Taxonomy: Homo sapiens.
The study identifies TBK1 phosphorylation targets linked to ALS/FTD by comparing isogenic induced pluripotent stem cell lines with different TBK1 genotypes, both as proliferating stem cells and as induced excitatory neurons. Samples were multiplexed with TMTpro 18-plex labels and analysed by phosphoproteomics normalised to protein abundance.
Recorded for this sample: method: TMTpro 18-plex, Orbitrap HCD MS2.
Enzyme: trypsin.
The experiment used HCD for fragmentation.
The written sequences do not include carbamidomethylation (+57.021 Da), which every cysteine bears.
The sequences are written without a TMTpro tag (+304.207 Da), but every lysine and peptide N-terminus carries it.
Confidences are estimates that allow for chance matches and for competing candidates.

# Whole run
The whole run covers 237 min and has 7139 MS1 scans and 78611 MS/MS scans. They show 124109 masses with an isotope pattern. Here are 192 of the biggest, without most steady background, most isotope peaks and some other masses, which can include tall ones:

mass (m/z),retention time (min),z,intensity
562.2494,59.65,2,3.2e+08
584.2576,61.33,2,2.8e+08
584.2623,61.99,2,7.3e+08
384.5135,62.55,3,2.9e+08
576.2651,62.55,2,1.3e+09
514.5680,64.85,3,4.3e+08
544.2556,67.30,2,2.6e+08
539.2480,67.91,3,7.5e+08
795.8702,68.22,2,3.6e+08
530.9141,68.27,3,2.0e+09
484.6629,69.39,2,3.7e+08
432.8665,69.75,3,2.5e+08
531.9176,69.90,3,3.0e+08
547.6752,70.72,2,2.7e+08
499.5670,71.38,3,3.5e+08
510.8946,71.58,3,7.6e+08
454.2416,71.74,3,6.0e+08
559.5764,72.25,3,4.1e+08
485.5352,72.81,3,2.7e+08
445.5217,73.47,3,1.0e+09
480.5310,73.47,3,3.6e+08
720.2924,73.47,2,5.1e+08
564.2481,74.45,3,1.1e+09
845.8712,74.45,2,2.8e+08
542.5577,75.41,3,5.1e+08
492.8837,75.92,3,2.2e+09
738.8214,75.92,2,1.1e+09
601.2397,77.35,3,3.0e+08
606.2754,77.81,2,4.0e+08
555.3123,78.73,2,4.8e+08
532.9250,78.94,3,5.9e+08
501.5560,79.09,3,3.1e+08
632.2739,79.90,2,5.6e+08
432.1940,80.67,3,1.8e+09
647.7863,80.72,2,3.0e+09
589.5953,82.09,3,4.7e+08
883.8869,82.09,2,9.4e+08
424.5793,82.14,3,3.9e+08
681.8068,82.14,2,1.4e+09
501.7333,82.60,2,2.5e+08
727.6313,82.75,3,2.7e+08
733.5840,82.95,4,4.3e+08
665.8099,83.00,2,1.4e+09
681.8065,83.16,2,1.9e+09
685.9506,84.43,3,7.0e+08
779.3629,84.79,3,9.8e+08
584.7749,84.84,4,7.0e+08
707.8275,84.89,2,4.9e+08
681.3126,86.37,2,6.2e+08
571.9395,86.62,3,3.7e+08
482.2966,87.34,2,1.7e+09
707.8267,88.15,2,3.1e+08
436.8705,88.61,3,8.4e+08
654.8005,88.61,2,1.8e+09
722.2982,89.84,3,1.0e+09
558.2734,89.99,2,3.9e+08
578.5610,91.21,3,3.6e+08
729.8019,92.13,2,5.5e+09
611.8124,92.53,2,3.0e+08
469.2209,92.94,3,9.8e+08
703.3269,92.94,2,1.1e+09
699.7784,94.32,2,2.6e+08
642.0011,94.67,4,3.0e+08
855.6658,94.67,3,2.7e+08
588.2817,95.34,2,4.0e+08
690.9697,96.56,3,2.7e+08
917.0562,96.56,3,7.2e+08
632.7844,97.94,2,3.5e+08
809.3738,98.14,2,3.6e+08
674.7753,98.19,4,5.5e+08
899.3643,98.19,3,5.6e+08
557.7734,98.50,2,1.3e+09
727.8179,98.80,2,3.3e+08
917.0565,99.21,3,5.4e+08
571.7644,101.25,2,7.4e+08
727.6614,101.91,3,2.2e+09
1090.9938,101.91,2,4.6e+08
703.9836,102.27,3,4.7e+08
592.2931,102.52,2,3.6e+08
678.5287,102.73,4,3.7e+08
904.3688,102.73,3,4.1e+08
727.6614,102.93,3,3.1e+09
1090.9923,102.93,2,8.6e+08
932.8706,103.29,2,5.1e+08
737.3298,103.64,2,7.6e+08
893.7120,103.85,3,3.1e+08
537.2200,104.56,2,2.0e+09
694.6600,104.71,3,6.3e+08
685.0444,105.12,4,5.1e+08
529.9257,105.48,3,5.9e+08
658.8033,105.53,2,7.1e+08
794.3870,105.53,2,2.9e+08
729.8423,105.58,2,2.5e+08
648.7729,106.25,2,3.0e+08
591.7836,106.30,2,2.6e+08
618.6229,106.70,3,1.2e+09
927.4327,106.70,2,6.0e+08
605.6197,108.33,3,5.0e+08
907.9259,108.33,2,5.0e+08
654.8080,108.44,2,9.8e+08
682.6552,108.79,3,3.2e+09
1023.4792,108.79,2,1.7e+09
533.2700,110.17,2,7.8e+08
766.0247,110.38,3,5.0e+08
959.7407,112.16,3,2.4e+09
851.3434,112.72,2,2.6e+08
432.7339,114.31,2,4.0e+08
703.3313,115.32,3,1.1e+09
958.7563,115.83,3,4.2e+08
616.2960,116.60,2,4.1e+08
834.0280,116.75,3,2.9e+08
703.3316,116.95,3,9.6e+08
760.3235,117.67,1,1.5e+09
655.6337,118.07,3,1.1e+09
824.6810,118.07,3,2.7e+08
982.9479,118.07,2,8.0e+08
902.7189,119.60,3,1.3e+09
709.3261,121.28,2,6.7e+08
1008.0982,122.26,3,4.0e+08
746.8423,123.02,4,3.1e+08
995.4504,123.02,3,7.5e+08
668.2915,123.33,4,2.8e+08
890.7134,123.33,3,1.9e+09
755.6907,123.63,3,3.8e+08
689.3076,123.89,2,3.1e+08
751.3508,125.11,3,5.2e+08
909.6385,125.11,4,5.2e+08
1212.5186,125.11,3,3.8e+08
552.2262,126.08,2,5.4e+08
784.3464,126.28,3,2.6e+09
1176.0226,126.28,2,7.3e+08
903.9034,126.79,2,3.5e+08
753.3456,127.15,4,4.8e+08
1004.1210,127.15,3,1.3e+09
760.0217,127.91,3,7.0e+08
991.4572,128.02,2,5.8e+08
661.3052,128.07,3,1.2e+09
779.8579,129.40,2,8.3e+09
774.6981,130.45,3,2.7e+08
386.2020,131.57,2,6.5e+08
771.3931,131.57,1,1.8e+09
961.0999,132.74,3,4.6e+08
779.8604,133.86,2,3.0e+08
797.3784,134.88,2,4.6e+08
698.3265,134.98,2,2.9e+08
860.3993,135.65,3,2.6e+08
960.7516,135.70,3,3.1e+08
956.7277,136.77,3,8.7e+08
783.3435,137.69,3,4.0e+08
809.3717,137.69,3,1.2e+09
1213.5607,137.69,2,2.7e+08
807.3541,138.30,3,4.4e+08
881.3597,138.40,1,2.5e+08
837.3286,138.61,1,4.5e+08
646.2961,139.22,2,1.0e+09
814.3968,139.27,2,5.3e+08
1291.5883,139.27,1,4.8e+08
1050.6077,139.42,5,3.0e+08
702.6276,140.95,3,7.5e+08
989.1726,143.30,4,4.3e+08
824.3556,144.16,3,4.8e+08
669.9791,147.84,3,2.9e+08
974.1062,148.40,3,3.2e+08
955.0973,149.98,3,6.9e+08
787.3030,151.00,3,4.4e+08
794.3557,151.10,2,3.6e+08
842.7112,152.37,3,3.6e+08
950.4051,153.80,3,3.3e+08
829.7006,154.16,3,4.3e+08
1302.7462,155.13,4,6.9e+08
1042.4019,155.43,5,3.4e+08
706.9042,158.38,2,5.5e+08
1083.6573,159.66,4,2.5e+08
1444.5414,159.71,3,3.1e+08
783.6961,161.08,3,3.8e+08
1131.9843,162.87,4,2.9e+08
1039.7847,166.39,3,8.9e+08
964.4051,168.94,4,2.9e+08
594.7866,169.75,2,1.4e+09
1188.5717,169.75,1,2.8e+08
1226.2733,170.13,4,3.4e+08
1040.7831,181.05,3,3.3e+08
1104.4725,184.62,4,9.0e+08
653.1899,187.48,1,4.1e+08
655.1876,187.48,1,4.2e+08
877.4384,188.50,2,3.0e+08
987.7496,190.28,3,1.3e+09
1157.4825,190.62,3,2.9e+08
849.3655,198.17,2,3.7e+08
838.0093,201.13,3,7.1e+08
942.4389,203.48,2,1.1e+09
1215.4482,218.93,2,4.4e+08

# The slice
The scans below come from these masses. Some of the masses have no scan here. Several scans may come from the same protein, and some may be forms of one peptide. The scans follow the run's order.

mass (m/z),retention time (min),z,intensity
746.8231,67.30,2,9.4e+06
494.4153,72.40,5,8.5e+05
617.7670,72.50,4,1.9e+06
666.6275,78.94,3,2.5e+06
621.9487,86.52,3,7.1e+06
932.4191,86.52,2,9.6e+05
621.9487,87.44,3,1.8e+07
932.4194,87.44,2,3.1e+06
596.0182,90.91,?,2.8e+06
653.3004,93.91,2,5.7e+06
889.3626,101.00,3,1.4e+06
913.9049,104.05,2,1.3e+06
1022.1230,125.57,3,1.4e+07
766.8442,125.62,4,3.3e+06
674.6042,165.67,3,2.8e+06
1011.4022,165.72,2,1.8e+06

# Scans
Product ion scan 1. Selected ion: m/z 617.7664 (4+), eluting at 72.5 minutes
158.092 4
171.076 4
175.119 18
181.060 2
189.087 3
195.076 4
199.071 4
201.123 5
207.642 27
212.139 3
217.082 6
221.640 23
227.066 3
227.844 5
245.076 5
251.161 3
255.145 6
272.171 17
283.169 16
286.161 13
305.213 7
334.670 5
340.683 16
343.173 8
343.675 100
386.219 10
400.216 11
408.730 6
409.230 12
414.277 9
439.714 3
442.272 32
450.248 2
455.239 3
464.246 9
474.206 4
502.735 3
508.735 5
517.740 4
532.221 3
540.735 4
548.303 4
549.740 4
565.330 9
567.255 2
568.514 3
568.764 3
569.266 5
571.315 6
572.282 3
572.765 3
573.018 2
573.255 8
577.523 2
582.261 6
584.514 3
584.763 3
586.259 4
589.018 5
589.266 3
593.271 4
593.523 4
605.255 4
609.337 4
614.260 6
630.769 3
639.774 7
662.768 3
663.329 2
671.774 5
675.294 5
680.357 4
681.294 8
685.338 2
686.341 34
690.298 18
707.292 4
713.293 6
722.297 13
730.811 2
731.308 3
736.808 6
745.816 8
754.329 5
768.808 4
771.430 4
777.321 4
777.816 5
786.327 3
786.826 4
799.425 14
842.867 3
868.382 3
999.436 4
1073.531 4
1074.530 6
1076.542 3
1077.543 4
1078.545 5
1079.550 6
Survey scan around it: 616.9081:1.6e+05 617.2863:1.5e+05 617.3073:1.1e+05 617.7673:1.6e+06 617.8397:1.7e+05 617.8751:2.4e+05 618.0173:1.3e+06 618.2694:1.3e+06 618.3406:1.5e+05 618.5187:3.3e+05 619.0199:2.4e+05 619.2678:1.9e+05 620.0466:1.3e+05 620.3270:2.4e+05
Peptide call: HEDLQTDESS[Phospho]M[Oxidation]DDRHPR (tentative, 50%) or HEDLQTDES[Phospho]SM[Oxidation]DDRHPR (tentative, 45%)
Source protein: Ran-binding protein 10 (RANBP10, Q6VN20)
Interpreted peaks (first sequence): y(1)-NH3 = 158.092; y(1) = 175.119; int. TD-CO = 189.087; int. TD-H2O = 199.071; int. TD = 217.082; b(1)++ = 221.640; int. ED-H2O = 227.066; int. ED = 245.076; y(2)-NH3 = 255.145; y(2) = 272.171; y(4)++ = 283.169; b(2)++ = 286.161; whole tag = 305.213; b(3)-H2O++ = 334.670; y(5)++ = 340.683; b(3)++ = 343.675; b(4)++ = 400.216; y(3) = 409.230; a(1) = 414.277; b(1) = 442.272; b(5)-H2O++ = 455.239; b(5)++ = 464.246; y(4)-NH3 = 548.303; y(9)-H3PO4++ = 549.740; y(4) = 565.330; b(2) = 571.315; b(7)++ = 572.282; prec-H3PO4++++ = 593.271; prec-H3PO4++++ iso1 = 593.523; y(10)-H3PO4++ = 614.260; y(5)-NH3 = 663.329; y(11)-H3PO4++ = 671.774; y(5) = 680.357; b(3) = 686.341; y(12)-H3PO4++ = 722.297; a(4) = 771.430; y(13)-H3PO4++ = 786.327; y(13)-H3PO4++ iso1 = 786.826; b(4) = 799.425; y(14)-H3PO4++ = 842.867

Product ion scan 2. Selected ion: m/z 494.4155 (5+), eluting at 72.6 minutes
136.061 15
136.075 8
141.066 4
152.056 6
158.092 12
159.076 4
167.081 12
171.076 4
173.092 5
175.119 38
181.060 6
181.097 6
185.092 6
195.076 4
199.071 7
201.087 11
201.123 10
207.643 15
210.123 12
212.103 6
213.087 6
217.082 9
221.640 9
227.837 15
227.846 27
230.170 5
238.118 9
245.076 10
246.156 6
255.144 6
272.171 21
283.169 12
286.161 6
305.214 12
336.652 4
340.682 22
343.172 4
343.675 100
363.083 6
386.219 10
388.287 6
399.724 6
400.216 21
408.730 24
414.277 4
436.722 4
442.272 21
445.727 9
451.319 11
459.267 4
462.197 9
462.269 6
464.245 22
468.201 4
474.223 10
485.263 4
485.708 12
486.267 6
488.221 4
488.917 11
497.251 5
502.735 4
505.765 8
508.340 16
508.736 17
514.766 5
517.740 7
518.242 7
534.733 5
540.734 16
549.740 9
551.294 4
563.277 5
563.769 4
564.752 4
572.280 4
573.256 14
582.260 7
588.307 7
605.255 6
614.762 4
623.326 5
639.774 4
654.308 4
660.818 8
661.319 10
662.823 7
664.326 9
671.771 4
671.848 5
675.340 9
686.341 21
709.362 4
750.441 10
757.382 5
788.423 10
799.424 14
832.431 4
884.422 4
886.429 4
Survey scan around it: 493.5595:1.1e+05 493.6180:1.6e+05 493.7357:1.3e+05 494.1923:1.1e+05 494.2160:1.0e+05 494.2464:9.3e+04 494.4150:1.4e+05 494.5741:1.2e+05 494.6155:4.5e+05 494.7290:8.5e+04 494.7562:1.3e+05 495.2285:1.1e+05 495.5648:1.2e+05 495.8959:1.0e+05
Peptide call: HEDLQTDES[Phospho]SM[Oxidation]DDRHPR (tentative, 50%) or HEDLQTDESS[Phospho]M[Oxidation]DDRHPR (tentative, 45%)
Source protein: Ran-binding protein 10 (RANBP10, Q6VN20)
Interpreted peaks (first sequence): y(1)-NH3 = 158.092; y(1) = 175.119; b(1)++ = 221.640; y(2)-NH3 = 255.144; y(2) = 272.171; y(4)++ = 283.169; b(2)++ = 286.161; whole tag = 305.214; y(5)++ = 340.682; b(3)++ = 343.675; b(4)++ = 400.216; a(1) = 414.277; b(1) = 442.272; b(5)++ = 464.245; b(6)-H2O++ = 505.765; b(6)++ = 514.766; y(9)-H3PO4++ = 549.740; b(7)-H2O++ = 563.277; b(7)-NH3++ = 563.769; b(7)++ = 572.280; y(11)-H3PO4++ = 671.771; b(3) = 686.341; b(4) = 799.424

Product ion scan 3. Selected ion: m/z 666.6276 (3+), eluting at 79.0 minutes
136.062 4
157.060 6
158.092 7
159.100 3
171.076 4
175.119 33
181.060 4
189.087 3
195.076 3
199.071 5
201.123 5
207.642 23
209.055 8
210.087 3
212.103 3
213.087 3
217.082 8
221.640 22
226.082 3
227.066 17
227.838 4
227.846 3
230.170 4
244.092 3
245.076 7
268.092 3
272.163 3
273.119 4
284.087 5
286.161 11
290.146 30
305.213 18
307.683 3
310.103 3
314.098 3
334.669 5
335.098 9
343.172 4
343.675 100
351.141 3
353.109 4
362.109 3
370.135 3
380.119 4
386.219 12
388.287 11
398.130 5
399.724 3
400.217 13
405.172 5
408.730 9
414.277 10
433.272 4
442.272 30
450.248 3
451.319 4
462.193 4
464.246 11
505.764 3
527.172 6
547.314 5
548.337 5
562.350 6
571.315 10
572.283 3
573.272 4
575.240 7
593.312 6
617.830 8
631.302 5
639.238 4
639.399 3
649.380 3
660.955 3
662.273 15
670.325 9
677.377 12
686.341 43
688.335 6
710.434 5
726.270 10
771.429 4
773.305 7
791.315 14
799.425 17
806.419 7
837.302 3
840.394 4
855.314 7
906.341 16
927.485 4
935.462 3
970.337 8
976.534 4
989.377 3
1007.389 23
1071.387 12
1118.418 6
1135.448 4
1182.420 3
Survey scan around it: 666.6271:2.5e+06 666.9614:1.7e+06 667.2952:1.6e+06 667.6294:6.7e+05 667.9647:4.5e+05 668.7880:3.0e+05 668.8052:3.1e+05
Peptide call: HEDLQTDESSM[Oxidation]DDR (confident, 99%)
Source protein: Ran-binding protein 10 (RANBP10, Q6VN20)
Interpreted peaks: y(1)-NH3 = 158.092; y(1) = 175.119; int. TD-CO = 189.087; int. TD-H2O = 199.071; int. TD = 217.082; b(1)++ = 221.640; int. ED-H2O = 227.066; int. ED = 245.076; y(4)-NH3++ = 268.092; y(2)-NH3 = 273.119; b(2)++ = 286.161; y(2) = 290.146; whole tag = 305.213; b(3)-H2O++ = 334.669; b(3)++ = 343.675; b(4)++ = 400.217; y(3) = 405.172; a(1) = 414.277; b(1) = 442.272; b(5)++ = 464.246; b(6)-H2O++ = 505.764; b(2) = 571.315; b(7)++ = 572.283; y(5)-CH4SO = 575.240; y(5) = 639.238; prec-NH3+++ = 660.955; y(6)-CH4SO = 662.273; b(3) = 686.341; y(6) = 726.270; a(4) = 771.429; y(7)-CH4SO = 791.315; b(4) = 799.425; y(7)-H2O = 837.302; y(7) = 855.314; y(8)-CH4SO = 906.341; b(5) = 927.485; y(8) = 970.337; y(9)-CH4SO = 1007.389; y(9) = 1071.387; y(10)-CH4SO = 1135.448; y(10)-NH3 = 1182.420

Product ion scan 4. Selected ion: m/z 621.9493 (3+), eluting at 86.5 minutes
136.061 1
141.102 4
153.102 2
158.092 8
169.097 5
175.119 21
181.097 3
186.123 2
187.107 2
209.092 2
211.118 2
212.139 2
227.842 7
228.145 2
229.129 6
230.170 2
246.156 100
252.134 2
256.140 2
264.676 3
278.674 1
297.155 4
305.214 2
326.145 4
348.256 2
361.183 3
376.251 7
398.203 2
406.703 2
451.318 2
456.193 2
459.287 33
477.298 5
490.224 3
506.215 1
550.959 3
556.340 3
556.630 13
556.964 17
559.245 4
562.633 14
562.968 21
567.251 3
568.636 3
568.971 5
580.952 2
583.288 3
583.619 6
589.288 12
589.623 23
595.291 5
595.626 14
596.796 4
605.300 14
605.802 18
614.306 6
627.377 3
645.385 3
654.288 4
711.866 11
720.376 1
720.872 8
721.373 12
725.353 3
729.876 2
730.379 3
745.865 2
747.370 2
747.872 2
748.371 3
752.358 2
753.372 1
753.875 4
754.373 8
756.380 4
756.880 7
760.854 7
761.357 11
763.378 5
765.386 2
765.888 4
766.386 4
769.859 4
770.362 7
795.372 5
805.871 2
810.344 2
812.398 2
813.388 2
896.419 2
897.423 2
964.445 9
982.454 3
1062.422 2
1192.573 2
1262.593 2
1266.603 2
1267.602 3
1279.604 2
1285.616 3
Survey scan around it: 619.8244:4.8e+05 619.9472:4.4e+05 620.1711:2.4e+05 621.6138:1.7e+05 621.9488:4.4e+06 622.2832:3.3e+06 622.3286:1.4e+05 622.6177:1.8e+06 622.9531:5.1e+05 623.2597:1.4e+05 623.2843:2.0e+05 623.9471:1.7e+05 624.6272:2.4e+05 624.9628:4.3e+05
Peptide call: AT[Phospho]PAQTPRS[Phospho]EDAR (fairly confident, 90%) or AT[Phospho]PAQT[Phospho]PRSEDAR (doubtful, 10%)
Source protein: DNA replication licensing factor MCM4 (MCM4, P33991)
Interpreted peaks (first sequence): y(1)-NH3 = 158.092; y(1) = 175.119; y(3)++ = 181.097; y(2)-H2O = 228.145; y(2)-NH3 = 229.129; y(2) = 246.156; int. PAQ = 297.155; whole tag = 305.214; a(1) = 348.256; y(3) = 361.183; b(1) = 376.251; int. PAQT = 398.203; y(7)-H3PO4++ = 406.703; b(2)-H3PO4 = 459.287; y(4) = 490.224; y(8)++ = 506.215; b(3)-H3PO4 = 556.340; y(5)-H3PO4 = 559.245; prec-H3PO4+++ = 589.288; prec-H3PO4+++ iso1 = 589.623; y(11)-H3PO4++ = 605.300; y(11)-H3PO4++ iso1 = 605.802; b(4)-H3PO4 = 627.377; y(11)++ = 654.288; b(4) = 725.353; b(11)-H3PO4++ = 760.854; b(11)-H3PO4++ iso1 = 761.357; y(7)-H3PO4 = 812.398

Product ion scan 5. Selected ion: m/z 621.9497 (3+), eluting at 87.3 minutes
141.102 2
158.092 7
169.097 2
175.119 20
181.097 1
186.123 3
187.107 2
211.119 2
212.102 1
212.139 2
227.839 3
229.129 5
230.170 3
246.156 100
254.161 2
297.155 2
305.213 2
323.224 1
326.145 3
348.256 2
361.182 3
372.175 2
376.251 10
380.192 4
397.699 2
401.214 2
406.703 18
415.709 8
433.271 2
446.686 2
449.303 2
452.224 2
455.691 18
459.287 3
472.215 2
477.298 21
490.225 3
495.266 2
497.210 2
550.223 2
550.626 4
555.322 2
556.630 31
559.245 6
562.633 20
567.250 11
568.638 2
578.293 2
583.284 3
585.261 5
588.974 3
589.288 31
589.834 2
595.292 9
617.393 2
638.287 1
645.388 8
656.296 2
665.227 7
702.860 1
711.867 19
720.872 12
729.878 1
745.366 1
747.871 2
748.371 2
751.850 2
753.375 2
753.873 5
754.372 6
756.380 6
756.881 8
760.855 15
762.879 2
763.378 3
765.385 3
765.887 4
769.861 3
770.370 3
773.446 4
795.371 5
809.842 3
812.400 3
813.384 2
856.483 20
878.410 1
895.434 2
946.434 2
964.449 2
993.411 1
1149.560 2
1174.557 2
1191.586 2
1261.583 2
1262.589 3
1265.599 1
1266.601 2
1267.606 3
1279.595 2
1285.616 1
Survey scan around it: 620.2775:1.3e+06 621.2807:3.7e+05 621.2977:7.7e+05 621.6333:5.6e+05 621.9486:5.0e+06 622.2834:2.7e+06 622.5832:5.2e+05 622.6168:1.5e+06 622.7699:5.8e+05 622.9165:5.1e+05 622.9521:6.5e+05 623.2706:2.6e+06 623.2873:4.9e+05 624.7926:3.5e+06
The same precursor as scan 4. A modification may sit on another residue here, which would move the fragments between the two sites. The peaks in common include that scan's b(1), y(1), y(2), y(3), y(3)++ and y(4).
Peptide call: ATPAQT[Phospho]PRS[Phospho]EDAR (confident, 99%)
Source protein: DNA replication licensing factor MCM4 (MCM4, P33991)
Interpreted peaks: int. PA-CO = 141.102; y(1)-NH3 = 158.092; int. PA = 169.097; y(1) = 175.119; y(3)++ = 181.097; y(2)-NH3 = 229.129; y(2) = 246.156; int. PR = 254.161; int. PAQ = 297.155; whole tag = 305.213; a(1) = 348.256; y(3) = 361.182; b(1) = 376.251; y(7)-H3PO4++ = 406.703; y(7)-H2O++ = 446.686; a(2) = 449.303; y(7)++ = 455.691; b(2)-H2O = 459.287; y(4)-H2O = 472.215; b(2) = 477.298; y(4) = 490.225; y(8)-H3PO4++ = 497.210; b(8)-H3PO4++ = 555.322; y(5)-H3PO4 = 559.245; prec-H3PO4+++ = 589.288; a(4) = 617.393; b(4) = 645.388; int. PRS[Phospho]ED = 665.227; b(11)-H3PO4++ = 760.855; b(5) = 773.446; b(11)++ = 809.842; y(7)-H3PO4 = 812.400; b(6)-H3PO4 = 856.483; y(8)-H3PO4 = 993.411

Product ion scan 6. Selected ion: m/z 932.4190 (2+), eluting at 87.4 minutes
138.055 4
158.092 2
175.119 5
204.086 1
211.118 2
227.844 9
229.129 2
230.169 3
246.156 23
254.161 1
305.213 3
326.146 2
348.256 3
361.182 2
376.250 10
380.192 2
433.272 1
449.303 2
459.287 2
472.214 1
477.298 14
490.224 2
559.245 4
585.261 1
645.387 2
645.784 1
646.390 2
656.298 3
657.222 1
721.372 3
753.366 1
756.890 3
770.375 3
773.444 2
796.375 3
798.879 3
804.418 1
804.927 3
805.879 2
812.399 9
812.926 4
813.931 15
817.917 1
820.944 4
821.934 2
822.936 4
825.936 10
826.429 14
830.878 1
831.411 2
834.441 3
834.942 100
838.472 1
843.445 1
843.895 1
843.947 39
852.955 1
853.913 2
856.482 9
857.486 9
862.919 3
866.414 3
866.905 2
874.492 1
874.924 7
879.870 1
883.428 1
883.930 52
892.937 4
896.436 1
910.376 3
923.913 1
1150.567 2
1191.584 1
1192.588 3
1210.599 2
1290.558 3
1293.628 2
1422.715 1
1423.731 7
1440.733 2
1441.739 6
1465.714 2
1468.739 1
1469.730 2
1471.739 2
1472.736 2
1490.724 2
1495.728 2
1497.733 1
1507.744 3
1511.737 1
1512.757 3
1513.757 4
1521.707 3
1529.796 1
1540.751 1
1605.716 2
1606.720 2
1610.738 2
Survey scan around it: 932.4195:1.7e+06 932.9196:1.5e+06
Same neutral mass as scan 4, in a different charge state. A modification may sit on another residue here, which would move the fragments between the two sites. Recurring here: scan 4's b(1), y(1), y(2), y(3) and y(4).
Peptide call: ATPAQT[Phospho]PRS[Phospho]EDAR (confident, 99%)
Source protein: DNA replication licensing factor MCM4 (MCM4, P33991)
Interpreted peaks: y(1)-NH3 = 158.092; y(1) = 175.119; y(2)-NH3 = 229.129; y(2) = 246.156; whole tag = 305.213; a(1) = 348.256; y(3) = 361.182; b(1) = 376.250; a(2) = 449.303; b(2)-H2O = 459.287; y(4)-H2O = 472.214; b(2) = 477.298; y(4) = 490.224; y(5)-H3PO4 = 559.245; b(4) = 645.387; y(5) = 657.222; b(5) = 773.444; b(12)-H3PO4++ = 796.375; y(7)-H3PO4 = 812.399; b(6)-H3PO4 = 856.482; b(6)-H3PO4 iso1 = 857.486; prec-H3PO4++ = 883.428; y(7) = 910.376

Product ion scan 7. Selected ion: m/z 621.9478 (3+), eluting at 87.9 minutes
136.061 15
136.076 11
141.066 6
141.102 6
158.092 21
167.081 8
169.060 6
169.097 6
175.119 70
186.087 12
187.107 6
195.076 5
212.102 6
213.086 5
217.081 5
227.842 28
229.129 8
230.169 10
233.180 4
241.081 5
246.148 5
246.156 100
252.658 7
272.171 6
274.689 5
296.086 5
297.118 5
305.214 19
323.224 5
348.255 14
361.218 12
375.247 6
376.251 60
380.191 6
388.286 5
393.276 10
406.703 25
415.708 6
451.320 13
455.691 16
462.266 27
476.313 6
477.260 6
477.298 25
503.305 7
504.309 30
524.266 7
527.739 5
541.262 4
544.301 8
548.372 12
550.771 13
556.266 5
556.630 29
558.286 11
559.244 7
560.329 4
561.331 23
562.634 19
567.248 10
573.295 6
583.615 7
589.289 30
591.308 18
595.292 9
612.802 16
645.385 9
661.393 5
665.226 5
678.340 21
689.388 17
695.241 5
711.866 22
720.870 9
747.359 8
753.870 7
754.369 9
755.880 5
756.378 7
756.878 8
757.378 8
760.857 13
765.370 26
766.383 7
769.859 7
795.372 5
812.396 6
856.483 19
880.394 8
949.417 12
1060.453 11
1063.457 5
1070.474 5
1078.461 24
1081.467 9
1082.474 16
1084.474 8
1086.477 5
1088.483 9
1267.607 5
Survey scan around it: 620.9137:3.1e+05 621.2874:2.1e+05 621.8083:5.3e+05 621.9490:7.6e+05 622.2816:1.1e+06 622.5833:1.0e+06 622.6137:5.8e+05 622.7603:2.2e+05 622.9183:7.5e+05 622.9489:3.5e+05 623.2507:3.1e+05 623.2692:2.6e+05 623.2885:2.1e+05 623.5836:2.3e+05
Same neutral mass as scan 6, in a different charge state. The peaks in common include that scan's b(1), b(2), b(4), y(1) and y(2).
Peptide call: ATPAQT[Phospho]PRS[Phospho]EDAR (confident, 99%)
Source protein: DNA replication licensing factor MCM4 (MCM4, P33991)
Interpreted peaks: y(1)-NH3 = 158.092; y(1) = 175.119; y(2)-NH3 = 229.129; y(2) = 246.156; whole tag = 305.214; a(1) = 348.255; b(1) = 376.251; y(7)-H3PO4++ = 406.703; y(7)++ = 455.691; b(2) = 477.298; y(5)-H3PO4 = 559.244; prec-H3PO4+++ = 589.289; b(4) = 645.385; int. PRS[Phospho]ED = 665.226; b(11)-H3PO4++ = 760.857; y(7)-H3PO4 = 812.396; b(6)-H3PO4 = 856.483

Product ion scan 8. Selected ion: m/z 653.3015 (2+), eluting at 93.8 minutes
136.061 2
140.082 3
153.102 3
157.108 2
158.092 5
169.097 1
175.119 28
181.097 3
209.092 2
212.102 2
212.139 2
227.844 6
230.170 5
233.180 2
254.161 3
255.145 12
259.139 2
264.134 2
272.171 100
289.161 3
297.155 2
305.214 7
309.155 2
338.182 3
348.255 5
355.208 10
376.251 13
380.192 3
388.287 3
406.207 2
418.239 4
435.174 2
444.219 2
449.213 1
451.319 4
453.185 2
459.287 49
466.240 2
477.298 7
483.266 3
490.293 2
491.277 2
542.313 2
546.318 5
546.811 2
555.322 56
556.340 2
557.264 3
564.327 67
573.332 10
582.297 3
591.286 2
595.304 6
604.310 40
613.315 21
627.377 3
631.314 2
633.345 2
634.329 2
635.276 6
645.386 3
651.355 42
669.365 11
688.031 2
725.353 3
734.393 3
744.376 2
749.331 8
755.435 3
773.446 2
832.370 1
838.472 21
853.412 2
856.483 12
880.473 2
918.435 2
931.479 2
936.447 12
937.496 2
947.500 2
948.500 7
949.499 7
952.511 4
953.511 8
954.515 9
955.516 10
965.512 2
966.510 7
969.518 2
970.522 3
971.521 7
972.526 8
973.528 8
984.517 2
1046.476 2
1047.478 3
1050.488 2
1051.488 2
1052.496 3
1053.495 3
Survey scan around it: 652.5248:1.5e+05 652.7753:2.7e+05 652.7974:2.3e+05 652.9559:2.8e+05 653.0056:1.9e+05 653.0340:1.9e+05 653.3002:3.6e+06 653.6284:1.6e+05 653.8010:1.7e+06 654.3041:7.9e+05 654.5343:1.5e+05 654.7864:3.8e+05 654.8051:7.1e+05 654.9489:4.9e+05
Relative to scan 4, this peptide measures about 558.24 Da lighter. Recurring here: scan 4's b(1), b(4) and y(1).
Peptide call: AT[Phospho]PAQT[Phospho]PR (confident, 99%)
Source protein: DNA replication licensing factor MCM4 (MCM4, P33991)
Interpreted peaks: y(1)-H2O = 157.108; y(1)-NH3 = 158.092; int. PA = 169.097; y(1) = 175.119; y(2)-H2O = 254.161; y(2)-NH3 = 255.145; y(2) = 272.171; int. PAQ = 297.155; whole tag = 305.214; a(1) = 348.255; y(3)-H3PO4 = 355.208; b(1) = 376.251; y(3)-H2O = 435.174; y(3) = 453.185; b(2)-H3PO4 = 459.287; y(4)-H3PO4 = 483.266; b(3)-H3PO4 = 556.340; b(2) = 557.264; prec-H3PO4++ = 604.310; b(4)-H3PO4 = 627.377; y(6)-H3PO4 = 651.355; b(4) = 725.353; y(6) = 749.331; b(5)-H3PO4 = 755.435; y(7)-H3PO4 = 832.370; b(5) = 853.412; b(6)-H3PO4 = 936.447

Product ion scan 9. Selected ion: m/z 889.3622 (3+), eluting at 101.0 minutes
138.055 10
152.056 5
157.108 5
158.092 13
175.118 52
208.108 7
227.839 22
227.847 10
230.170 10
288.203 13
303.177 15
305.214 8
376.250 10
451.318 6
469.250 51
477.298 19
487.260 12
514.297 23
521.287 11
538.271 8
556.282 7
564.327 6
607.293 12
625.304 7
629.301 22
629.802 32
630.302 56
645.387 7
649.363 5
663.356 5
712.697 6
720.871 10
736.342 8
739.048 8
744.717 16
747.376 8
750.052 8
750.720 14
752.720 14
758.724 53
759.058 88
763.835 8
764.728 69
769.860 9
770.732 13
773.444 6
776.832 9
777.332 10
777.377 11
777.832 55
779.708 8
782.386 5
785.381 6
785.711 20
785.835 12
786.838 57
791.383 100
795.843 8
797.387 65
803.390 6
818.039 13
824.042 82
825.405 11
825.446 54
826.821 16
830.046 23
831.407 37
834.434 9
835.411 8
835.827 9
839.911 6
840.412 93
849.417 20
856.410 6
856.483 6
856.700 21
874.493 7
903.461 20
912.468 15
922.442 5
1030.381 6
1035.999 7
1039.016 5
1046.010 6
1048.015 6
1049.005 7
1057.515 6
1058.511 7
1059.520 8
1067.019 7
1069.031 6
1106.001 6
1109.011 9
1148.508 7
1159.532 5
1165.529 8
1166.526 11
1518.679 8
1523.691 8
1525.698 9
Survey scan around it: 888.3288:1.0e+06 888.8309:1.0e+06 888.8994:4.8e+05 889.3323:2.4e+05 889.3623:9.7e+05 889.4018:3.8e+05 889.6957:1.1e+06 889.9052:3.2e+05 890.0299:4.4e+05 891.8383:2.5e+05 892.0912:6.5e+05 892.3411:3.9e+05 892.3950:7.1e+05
Relative to scan 5, the neutral mass is about 802.24 Da heavier. Recurring here: that scan's b(1), b(2), b(4), b(5) and y(1).
Peptide call: ATPAQTPRS[Phospho]EDARS[Phospho]S[Phospho]PS[Phospho]QR (fairly confident, 85%)
Source protein: DNA replication licensing factor MCM4 (MCM4, P33991)
Interpreted peaks: y(1)-H2O = 157.108; y(1)-NH3 = 158.092; y(1) = 175.118; y(2) = 303.177; whole tag = 305.214; b(1) = 376.250; y(4)-H3PO4 = 469.250; b(2) = 477.298; b(8)++ = 564.327; b(4) = 645.387; b(10)-H3PO4++ = 663.356; b(11)-H3PO4++ = 720.871; b(11)++ = 769.860; b(5) = 773.444; b(13)-H3PO4++ = 834.434; b(6)-H2O = 856.483; prec-H3PO4+++ = 856.700; b(6) = 874.493; y(8)-H3PO4 = 1030.381

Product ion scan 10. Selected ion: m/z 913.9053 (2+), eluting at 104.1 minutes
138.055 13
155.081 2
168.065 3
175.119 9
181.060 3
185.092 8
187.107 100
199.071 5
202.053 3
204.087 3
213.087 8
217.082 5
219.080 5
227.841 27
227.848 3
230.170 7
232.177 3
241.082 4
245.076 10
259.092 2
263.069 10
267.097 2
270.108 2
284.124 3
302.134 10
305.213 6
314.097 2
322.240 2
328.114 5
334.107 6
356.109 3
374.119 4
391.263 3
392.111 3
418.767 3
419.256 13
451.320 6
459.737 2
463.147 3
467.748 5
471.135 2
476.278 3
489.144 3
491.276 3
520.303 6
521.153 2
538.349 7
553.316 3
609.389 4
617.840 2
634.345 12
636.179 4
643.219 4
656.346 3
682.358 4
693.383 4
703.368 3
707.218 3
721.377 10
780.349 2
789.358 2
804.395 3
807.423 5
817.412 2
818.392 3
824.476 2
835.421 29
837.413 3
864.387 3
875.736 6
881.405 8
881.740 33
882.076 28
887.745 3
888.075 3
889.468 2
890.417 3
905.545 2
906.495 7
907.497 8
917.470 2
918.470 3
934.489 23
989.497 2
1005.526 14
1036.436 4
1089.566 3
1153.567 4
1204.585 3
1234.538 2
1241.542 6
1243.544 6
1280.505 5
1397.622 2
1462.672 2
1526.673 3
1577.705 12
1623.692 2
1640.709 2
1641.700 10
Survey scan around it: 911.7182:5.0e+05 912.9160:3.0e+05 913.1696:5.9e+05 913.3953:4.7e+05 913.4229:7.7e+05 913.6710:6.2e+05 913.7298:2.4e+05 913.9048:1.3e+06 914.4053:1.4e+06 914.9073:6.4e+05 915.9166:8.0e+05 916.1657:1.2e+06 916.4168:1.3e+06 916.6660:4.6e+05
Peptide call: NTNSNVAM[Oxidation]DEEDPA (confident, 99%)
Source protein: DNA-directed RNA polymerase III subunit RPC9 (CRCP, O75575)
Interpreted peaks: y(2) = 187.107; y(3)-H2O = 284.124; y(3) = 302.134; whole tag = 305.213; int. AM[Oxidation]D = 334.107; int. DEE-H2O = 356.109; int. DEE = 374.119; a(1) = 391.263; int. M[Oxidation]DE = 392.111; b(1) = 419.256; int. AM[Oxidation]DE = 463.147; int. DEED = 489.144; b(2) = 520.303; int. M[Oxidation]DEE = 521.153; b(3) = 634.345; a(4) = 693.383; b(4)-H2O = 703.368; b(4) = 721.377; a(5) = 807.423; b(5)-H2O = 817.412; b(5)-NH3 = 818.392; b(5) = 835.421; a(6) = 906.495; a(6) iso1 = 907.497; b(6)-NH3 = 917.470; b(6) = 934.489; b(7) = 1005.526; b(12) = 1640.709

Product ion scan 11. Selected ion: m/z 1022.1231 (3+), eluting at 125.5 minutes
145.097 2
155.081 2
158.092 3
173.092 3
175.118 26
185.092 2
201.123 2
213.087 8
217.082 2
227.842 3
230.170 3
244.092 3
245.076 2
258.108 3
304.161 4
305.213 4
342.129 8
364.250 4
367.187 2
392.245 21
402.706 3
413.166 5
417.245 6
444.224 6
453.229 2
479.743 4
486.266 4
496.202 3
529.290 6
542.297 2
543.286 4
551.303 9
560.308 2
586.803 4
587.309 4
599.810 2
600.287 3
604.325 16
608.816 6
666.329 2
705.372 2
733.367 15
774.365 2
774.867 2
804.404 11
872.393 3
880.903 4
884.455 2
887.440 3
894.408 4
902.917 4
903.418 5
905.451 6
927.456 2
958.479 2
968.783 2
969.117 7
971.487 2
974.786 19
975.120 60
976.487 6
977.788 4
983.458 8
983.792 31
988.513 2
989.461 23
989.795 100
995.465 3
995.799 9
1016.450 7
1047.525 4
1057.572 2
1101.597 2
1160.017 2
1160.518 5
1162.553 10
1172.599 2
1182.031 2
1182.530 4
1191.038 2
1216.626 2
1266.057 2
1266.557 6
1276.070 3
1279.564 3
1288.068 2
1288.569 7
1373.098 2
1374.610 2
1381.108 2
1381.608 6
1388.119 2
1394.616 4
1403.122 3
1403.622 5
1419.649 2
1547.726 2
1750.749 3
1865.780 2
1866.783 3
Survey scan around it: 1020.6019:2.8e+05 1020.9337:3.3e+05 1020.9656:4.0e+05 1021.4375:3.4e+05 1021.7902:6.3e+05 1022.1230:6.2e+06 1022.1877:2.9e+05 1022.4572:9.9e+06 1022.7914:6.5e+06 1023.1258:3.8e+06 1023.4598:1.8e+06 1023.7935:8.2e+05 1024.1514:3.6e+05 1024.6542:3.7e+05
Peptide call: SPDEATAADQESEDDLSASRTS[Phospho]LER (fairly confident, 90%) or SPDEATAADQESEDDLSASRT[Phospho]SLER (doubtful, 5%)
Source protein: FERM, ARHGEF and pleckstrin domain-containing protein 1 (FARP1, Q9Y4F1)
Interpreted peaks (first sequence): y(1)-NH3 = 158.092; y(1) = 175.118; int. AAD = 258.108; y(2) = 304.161; whole tag = 305.213; int. PDE = 342.129; a(1) = 364.250; b(1) = 392.245; int. PDEA = 413.166; y(3) = 417.245; y(4)-H3PO4 = 486.266; y(10)-H3PO4++ = 551.303; y(5)-H3PO4 = 587.309; y(10)++ = 600.287; b(3) = 604.325; y(11)-H3PO4++ = 608.816; y(12)-H3PO4++ = 666.329; a(4) = 705.372; b(4) = 733.367; y(14)-H3PO4++ = 774.365; y(14)-H3PO4++ iso1 = 774.867; b(5) = 804.404; b(6)-H2O = 887.440; y(16)-H3PO4++ = 902.917; y(16)-H3PO4++ iso1 = 903.418; b(6) = 905.451; b(7)-H2O = 958.479; b(7) = 976.487; y(9)-H3PO4 = 988.513; prec-H3PO4+++ = 989.461; prec-NH3+++ = 1016.450; b(8) = 1047.525; y(10)-H3PO4 = 1101.597; b(9) = 1162.553; b(20)-NH3++ = 1182.031; b(20)-NH3++ iso1 = 1182.530; y(11)-H3PO4 = 1216.626; y(24)-H3PO4++ = 1288.068; b(23)++ = 1381.108; b(23)++ iso1 = 1381.608; b(11) = 1419.649; y(14)-H3PO4 = 1547.726; b(14) = 1750.749; b(15) = 1865.780; b(15) iso1 = 1866.783

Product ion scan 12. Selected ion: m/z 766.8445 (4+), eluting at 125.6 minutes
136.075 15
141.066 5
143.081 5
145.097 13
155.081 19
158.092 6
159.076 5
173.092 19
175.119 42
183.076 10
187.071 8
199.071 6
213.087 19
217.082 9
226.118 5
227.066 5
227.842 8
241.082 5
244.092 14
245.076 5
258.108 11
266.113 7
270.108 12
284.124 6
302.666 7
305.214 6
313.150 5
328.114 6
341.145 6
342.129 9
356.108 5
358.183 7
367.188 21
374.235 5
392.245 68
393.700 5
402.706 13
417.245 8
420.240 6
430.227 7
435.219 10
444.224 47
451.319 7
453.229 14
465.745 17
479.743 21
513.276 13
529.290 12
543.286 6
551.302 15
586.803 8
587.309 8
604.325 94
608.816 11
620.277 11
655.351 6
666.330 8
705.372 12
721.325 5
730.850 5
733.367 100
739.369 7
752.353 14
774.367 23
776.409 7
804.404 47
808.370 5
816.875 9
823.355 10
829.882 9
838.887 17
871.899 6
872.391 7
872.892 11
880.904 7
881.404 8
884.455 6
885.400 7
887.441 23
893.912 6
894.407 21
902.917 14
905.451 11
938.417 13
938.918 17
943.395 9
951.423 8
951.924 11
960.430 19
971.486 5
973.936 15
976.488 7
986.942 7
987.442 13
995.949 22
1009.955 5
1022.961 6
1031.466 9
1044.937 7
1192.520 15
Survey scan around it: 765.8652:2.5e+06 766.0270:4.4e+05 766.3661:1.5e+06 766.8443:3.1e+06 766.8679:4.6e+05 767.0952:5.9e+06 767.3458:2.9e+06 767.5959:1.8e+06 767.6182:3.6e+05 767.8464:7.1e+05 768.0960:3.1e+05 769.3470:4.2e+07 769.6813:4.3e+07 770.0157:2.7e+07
Peptide call: SPDEATAADQESEDDLSASRTS[Phospho]LER (tentative, 50%) or SPDEATAADQESEDDLSASRT[Phospho]SLER (doubtful, 20%) or SPDEATAADQESEDDLS[Phospho]ASRTSLER (doubtful, 15%) or SPDEATAADQESEDDLSAS[Phospho]RTSLER (doubtful, 10%)
Source protein: FERM, ARHGEF and pleckstrin domain-containing protein 1 (FARP1, Q9Y4F1)
Interpreted peaks (first sequence): int. SA-H2O = 141.066; int. AA = 143.081; int. AT-CO = 145.097; int. AT-H2O = 155.081; y(1)-NH3 = 158.092; int. SA = 159.076; int. AT = 173.092; y(1) = 175.119; int. AD = 187.071; int. ES-H2O = 199.071; int. PD = 213.087; int. ES = 217.082; int. DE-H2O = 227.066; int. DQ = 244.092; int. DE = 245.076; int. QE = 258.108; whole tag = 305.214; int. PDE = 342.129; b(1) = 392.245; y(3) = 417.245; y(10)-H3PO4++ = 551.302; y(5)-H3PO4 = 587.309; b(3) = 604.325; y(11)-H3PO4++ = 608.816; y(12)-H3PO4++ = 666.330; a(4) = 705.372; y(13)-H3PO4++ = 730.850; b(4) = 733.367; y(14)-H3PO4++ = 774.367; a(5) = 776.409; b(5) = 804.404; y(14)++ = 823.355; y(15)-H3PO4++ = 838.887; b(6)-H2O = 887.441; y(16)-H3PO4++ = 902.917; b(6) = 905.451; y(16)-NH3++ = 943.395; y(17)-H3PO4++ = 960.430; b(7) = 976.488; y(18)-H3PO4++ = 995.949; y(19)-H3PO4++ = 1031.466; y(18)++ = 1044.937

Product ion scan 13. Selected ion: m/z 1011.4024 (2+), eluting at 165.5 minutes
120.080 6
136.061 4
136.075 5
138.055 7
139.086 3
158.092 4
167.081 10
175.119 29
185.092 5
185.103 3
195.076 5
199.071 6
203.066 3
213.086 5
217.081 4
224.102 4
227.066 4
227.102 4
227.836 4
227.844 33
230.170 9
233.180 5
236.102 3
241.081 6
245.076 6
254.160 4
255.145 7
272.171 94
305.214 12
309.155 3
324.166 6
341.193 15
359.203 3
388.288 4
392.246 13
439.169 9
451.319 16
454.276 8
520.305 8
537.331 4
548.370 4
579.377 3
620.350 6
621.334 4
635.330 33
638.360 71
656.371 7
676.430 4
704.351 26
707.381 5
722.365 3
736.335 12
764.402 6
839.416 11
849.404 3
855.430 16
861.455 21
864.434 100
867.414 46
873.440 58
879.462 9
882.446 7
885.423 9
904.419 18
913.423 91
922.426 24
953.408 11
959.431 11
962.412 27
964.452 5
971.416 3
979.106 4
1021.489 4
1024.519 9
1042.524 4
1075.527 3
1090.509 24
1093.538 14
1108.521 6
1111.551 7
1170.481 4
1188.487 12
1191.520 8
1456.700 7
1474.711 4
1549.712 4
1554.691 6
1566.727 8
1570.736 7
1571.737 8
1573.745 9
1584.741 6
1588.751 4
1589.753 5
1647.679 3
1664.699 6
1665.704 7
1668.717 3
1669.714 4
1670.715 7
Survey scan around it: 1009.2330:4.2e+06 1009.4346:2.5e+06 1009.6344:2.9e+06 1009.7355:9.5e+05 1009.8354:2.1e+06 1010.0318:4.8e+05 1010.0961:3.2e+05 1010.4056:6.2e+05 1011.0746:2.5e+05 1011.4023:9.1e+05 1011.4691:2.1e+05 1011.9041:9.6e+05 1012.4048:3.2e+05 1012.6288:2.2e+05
Peptide call: SQDS[Phospho]YPGS[Phospho]PSLS[Phospho]PR (fairly confident, 95%)
Source protein: Ran-binding protein 10 (RANBP10, Q6VN20)
Interpreted peaks: immonium Y = 136.075; y(1)-NH3 = 158.092; y(1) = 175.119; y(2)-H2O = 254.160; y(2)-NH3 = 255.145; y(2) = 272.171; whole tag = 305.214; y(3)-H3PO4 = 341.193; b(1) = 392.246; y(3) = 439.169; y(4)-H3PO4 = 454.276; b(2) = 520.305; b(3) = 635.330; y(6)-H3PO4 = 638.360; b(4)-H3PO4 = 704.351; y(6) = 736.335; b(5)-H3PO4 = 867.414; y(9)-H3PO4 = 959.431; prec-H3PO4++ = 962.412; b(7)-H3PO4 = 1021.489; b(8)-H3PO4 = 1188.487

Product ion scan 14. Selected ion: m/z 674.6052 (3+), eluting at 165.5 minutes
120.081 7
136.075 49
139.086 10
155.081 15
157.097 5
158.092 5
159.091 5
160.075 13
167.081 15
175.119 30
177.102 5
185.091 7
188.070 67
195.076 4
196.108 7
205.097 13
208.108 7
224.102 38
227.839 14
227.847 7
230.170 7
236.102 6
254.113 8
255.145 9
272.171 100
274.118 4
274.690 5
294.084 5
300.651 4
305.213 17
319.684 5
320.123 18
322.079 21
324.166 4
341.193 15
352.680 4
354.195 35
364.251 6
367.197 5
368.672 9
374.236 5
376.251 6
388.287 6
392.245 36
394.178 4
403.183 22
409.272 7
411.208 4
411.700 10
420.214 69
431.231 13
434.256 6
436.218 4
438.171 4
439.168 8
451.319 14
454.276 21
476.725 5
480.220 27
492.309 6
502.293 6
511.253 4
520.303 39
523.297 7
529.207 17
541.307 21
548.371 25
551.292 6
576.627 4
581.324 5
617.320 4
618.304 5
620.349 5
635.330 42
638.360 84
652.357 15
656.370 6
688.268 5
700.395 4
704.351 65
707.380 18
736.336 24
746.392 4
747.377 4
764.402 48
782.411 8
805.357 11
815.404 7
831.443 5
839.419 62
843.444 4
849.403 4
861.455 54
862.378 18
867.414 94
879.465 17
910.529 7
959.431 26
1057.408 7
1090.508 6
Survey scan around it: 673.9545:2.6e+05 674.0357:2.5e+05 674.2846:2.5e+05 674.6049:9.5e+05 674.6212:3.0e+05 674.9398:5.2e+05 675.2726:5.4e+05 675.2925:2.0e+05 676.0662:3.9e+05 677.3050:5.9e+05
The same neutral mass as scan 13, at another charge and at about the same time. The peaks in common include that scan's b(1), b(2), b(3), y(1), y(2), y(3) and y(6).
Peptide call: SQDS[Phospho]YPGS[Phospho]PSLS[Phospho]PR (confident, 99%)
Source protein: Ran-binding protein 10 (RANBP10, Q6VN20)
Interpreted peaks: immonium Y = 136.075; int. PG = 155.081; int. PS-CO = 157.097; y(1)-NH3 = 158.092; int. PS-H2O = 167.081; y(1) = 175.119; int. PS = 185.091; y(2)-NH3 = 255.145; y(2) = 272.171; whole tag = 305.213; y(6)-H3PO4++ = 319.684; int. PGS[Phospho] = 322.079; y(3)-H3PO4 = 341.193; a(1) = 364.251; y(6)++ = 368.672; b(1) = 392.245; y(7)-H3PO4++ = 403.183; y(3) = 439.168; y(4)-H3PO4 = 454.276; y(9)-H3PO4++ = 480.220; a(2) = 492.309; b(2)-H2O = 502.293; b(2) = 520.303; y(9)++ = 529.207; y(5)-H3PO4 = 541.307; b(3)-H2O = 617.320; b(3)-NH3 = 618.304; b(3) = 635.330; y(6)-H3PO4 = 638.360; b(4)-H3PO4 = 704.351; y(6) = 736.336; y(7)-H3PO4 = 805.357; y(8)-H3PO4 = 862.378; b(5)-H3PO4 = 867.414; y(9)-H3PO4 = 959.431; y(9) = 1057.408

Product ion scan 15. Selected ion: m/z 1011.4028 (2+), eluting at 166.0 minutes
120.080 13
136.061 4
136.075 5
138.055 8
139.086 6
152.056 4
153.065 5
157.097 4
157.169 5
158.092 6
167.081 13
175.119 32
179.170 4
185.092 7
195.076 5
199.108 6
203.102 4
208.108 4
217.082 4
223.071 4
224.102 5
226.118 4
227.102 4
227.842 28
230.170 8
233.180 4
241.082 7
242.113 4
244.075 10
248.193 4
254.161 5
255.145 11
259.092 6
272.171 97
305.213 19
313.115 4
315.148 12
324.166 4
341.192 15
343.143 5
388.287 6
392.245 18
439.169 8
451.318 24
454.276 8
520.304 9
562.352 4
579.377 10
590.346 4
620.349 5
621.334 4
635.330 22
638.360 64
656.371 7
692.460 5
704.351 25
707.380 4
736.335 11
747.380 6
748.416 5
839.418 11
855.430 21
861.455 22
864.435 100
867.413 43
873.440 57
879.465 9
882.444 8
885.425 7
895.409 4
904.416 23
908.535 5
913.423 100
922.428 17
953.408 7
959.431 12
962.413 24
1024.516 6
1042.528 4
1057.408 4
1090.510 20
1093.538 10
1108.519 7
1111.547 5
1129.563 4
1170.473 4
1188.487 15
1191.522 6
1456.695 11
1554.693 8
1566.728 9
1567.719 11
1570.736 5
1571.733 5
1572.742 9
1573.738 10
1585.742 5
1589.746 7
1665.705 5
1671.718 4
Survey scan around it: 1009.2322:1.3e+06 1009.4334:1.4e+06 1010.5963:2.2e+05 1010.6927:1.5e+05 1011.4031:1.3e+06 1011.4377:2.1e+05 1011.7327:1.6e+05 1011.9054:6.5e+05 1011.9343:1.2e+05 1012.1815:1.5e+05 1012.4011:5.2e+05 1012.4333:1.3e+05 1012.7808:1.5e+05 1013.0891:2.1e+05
Same precursor as scan 13. Shared peaks include that scan's b(1), b(2), b(3), y(1), y(2), y(3) and y(6).
Peptide call: SQDS[Phospho]YPGS[Phospho]PSLS[Phospho]PR (confident, 99%)
Source protein: Ran-binding protein 10 (RANBP10, Q6VN20)
Interpreted peaks: immonium Y = 136.075; y(1)-NH3 = 158.092; y(1) = 175.119; y(2)-H2O = 254.161; y(2)-NH3 = 255.145; y(2) = 272.171; whole tag = 305.213; y(3)-H3PO4 = 341.192; b(1) = 392.245; y(3) = 439.169; y(4)-H3PO4 = 454.276; b(2) = 520.304; b(3) = 635.330; y(6)-H3PO4 = 638.360; b(4)-H3PO4 = 704.351; y(6) = 736.335; b(5)-H3PO4 = 867.413; y(9)-H3PO4 = 959.431; prec-H3PO4++ = 962.413; y(9) = 1057.408; b(8)-H3PO4 = 1188.487

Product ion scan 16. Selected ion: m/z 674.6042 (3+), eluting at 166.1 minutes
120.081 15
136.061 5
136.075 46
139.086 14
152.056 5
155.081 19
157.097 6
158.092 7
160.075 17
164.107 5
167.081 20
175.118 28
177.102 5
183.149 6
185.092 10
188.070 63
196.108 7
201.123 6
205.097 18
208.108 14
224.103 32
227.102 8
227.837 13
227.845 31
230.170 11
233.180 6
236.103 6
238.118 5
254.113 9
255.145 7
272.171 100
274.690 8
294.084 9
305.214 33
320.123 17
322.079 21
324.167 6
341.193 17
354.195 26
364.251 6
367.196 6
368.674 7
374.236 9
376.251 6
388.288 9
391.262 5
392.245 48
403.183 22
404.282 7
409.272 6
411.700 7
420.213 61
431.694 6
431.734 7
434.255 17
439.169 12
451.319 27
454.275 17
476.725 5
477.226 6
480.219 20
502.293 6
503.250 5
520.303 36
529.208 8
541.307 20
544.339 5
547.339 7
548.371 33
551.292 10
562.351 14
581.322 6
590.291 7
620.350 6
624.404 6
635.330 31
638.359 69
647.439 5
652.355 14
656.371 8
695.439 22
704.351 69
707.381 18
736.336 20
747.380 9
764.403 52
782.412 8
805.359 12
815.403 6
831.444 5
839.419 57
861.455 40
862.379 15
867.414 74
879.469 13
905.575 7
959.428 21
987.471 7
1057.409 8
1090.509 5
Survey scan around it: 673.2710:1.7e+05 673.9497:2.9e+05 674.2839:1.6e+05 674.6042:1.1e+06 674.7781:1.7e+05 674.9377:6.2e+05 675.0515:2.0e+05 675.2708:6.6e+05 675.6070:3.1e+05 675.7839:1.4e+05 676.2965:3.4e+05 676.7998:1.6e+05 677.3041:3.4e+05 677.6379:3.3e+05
Same neutral mass as scan 15, in a different charge state and at about the same time. Recurring here: that scan's b(1), b(2), b(3), y(1), y(2), y(3), y(6) and y(9).
Peptide call: SQDS[Phospho]YPGS[Phospho]PSLS[Phospho]PR (confident, 99%)
Source protein: Ran-binding protein 10 (RANBP10, Q6VN20)
Interpreted peaks: immonium Y = 136.075; int. PG = 155.081; int. PS-CO = 157.097; y(1)-NH3 = 158.092; int. PS-H2O = 167.081; y(1) = 175.118; int. PS = 185.092; int. SL = 201.123; y(2)-NH3 = 255.145; y(2) = 272.171; whole tag = 305.214; int. PGS[Phospho] = 322.079; y(3)-H3PO4 = 341.193; a(1) = 364.251; y(6)++ = 368.674; b(1) = 392.245; y(7)-H3PO4++ = 403.183; y(8)-H3PO4++ = 431.694; y(3) = 439.169; y(4)-H3PO4 = 454.275; y(9)-H3PO4++ = 480.219; b(2)-H2O = 502.293; b(2) = 520.303; y(9)++ = 529.208; y(5)-H3PO4 = 541.307; b(3) = 635.330; y(6)-H3PO4 = 638.359; b(4)-H3PO4 = 704.351; y(6) = 736.336; y(7)-H3PO4 = 805.359; y(8)-H3PO4 = 862.379; b(5)-H3PO4 = 867.414; y(9)-H3PO4 = 959.428; y(9) = 1057.409

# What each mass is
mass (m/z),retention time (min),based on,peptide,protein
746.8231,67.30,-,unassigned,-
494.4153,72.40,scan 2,HEDLQTDES[Phospho]SM[Oxidation]DDRHPR (site uncertain),RANBP10
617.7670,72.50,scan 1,HEDLQTDESS[Phospho]M[Oxidation]DDRHPR (site uncertain),RANBP10
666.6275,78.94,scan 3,HEDLQTDESSM[Oxidation]DDR,RANBP10
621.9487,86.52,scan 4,AT[Phospho]PAQTPRS[Phospho]EDAR (site uncertain),MCM4
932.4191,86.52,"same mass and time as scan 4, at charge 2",AT[Phospho]PAQTPRS[Phospho]EDAR (site uncertain),MCM4
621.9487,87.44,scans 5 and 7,ATPAQT[Phospho]PRS[Phospho]EDAR,MCM4
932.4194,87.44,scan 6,ATPAQT[Phospho]PRS[Phospho]EDAR,MCM4
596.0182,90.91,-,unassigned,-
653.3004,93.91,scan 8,AT[Phospho]PAQT[Phospho]PR,MCM4
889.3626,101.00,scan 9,ATPAQTPRS[Phospho]EDARS[Phospho]S[Phospho]PS[Phospho]QR,MCM4
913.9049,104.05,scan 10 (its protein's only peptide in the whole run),NTNSNVAM[Oxidation]DEEDPA,CRCP (rests on one peptide)
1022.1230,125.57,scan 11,SPDEATAADQESEDDLSASRTS[Phospho]LER (site uncertain),FARP1
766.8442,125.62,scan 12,SPDEATAADQESEDDLSASRTS[Phospho]LER (site uncertain),FARP1
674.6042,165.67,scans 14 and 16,SQDS[Phospho]YPGS[Phospho]PSLS[Phospho]PR,RANBP10
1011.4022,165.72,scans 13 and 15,SQDS[Phospho]YPGS[Phospho]PSLS[Phospho]PR,RANBP10

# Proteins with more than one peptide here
- Scans 1, 2, 3, 13, 14, 15 and 16: 3 peptides of Ran-binding protein 10 (RANBP10, Q6VN20). These scans cover residues 358-371 and 481-497 of its 620 residues.
- Scans 4, 5, 6, 7, 8 and 9: 3 peptides of DNA replication licensing factor MCM4 (MCM4, P33991). These scans cover residues 18-36 of its 863 residues.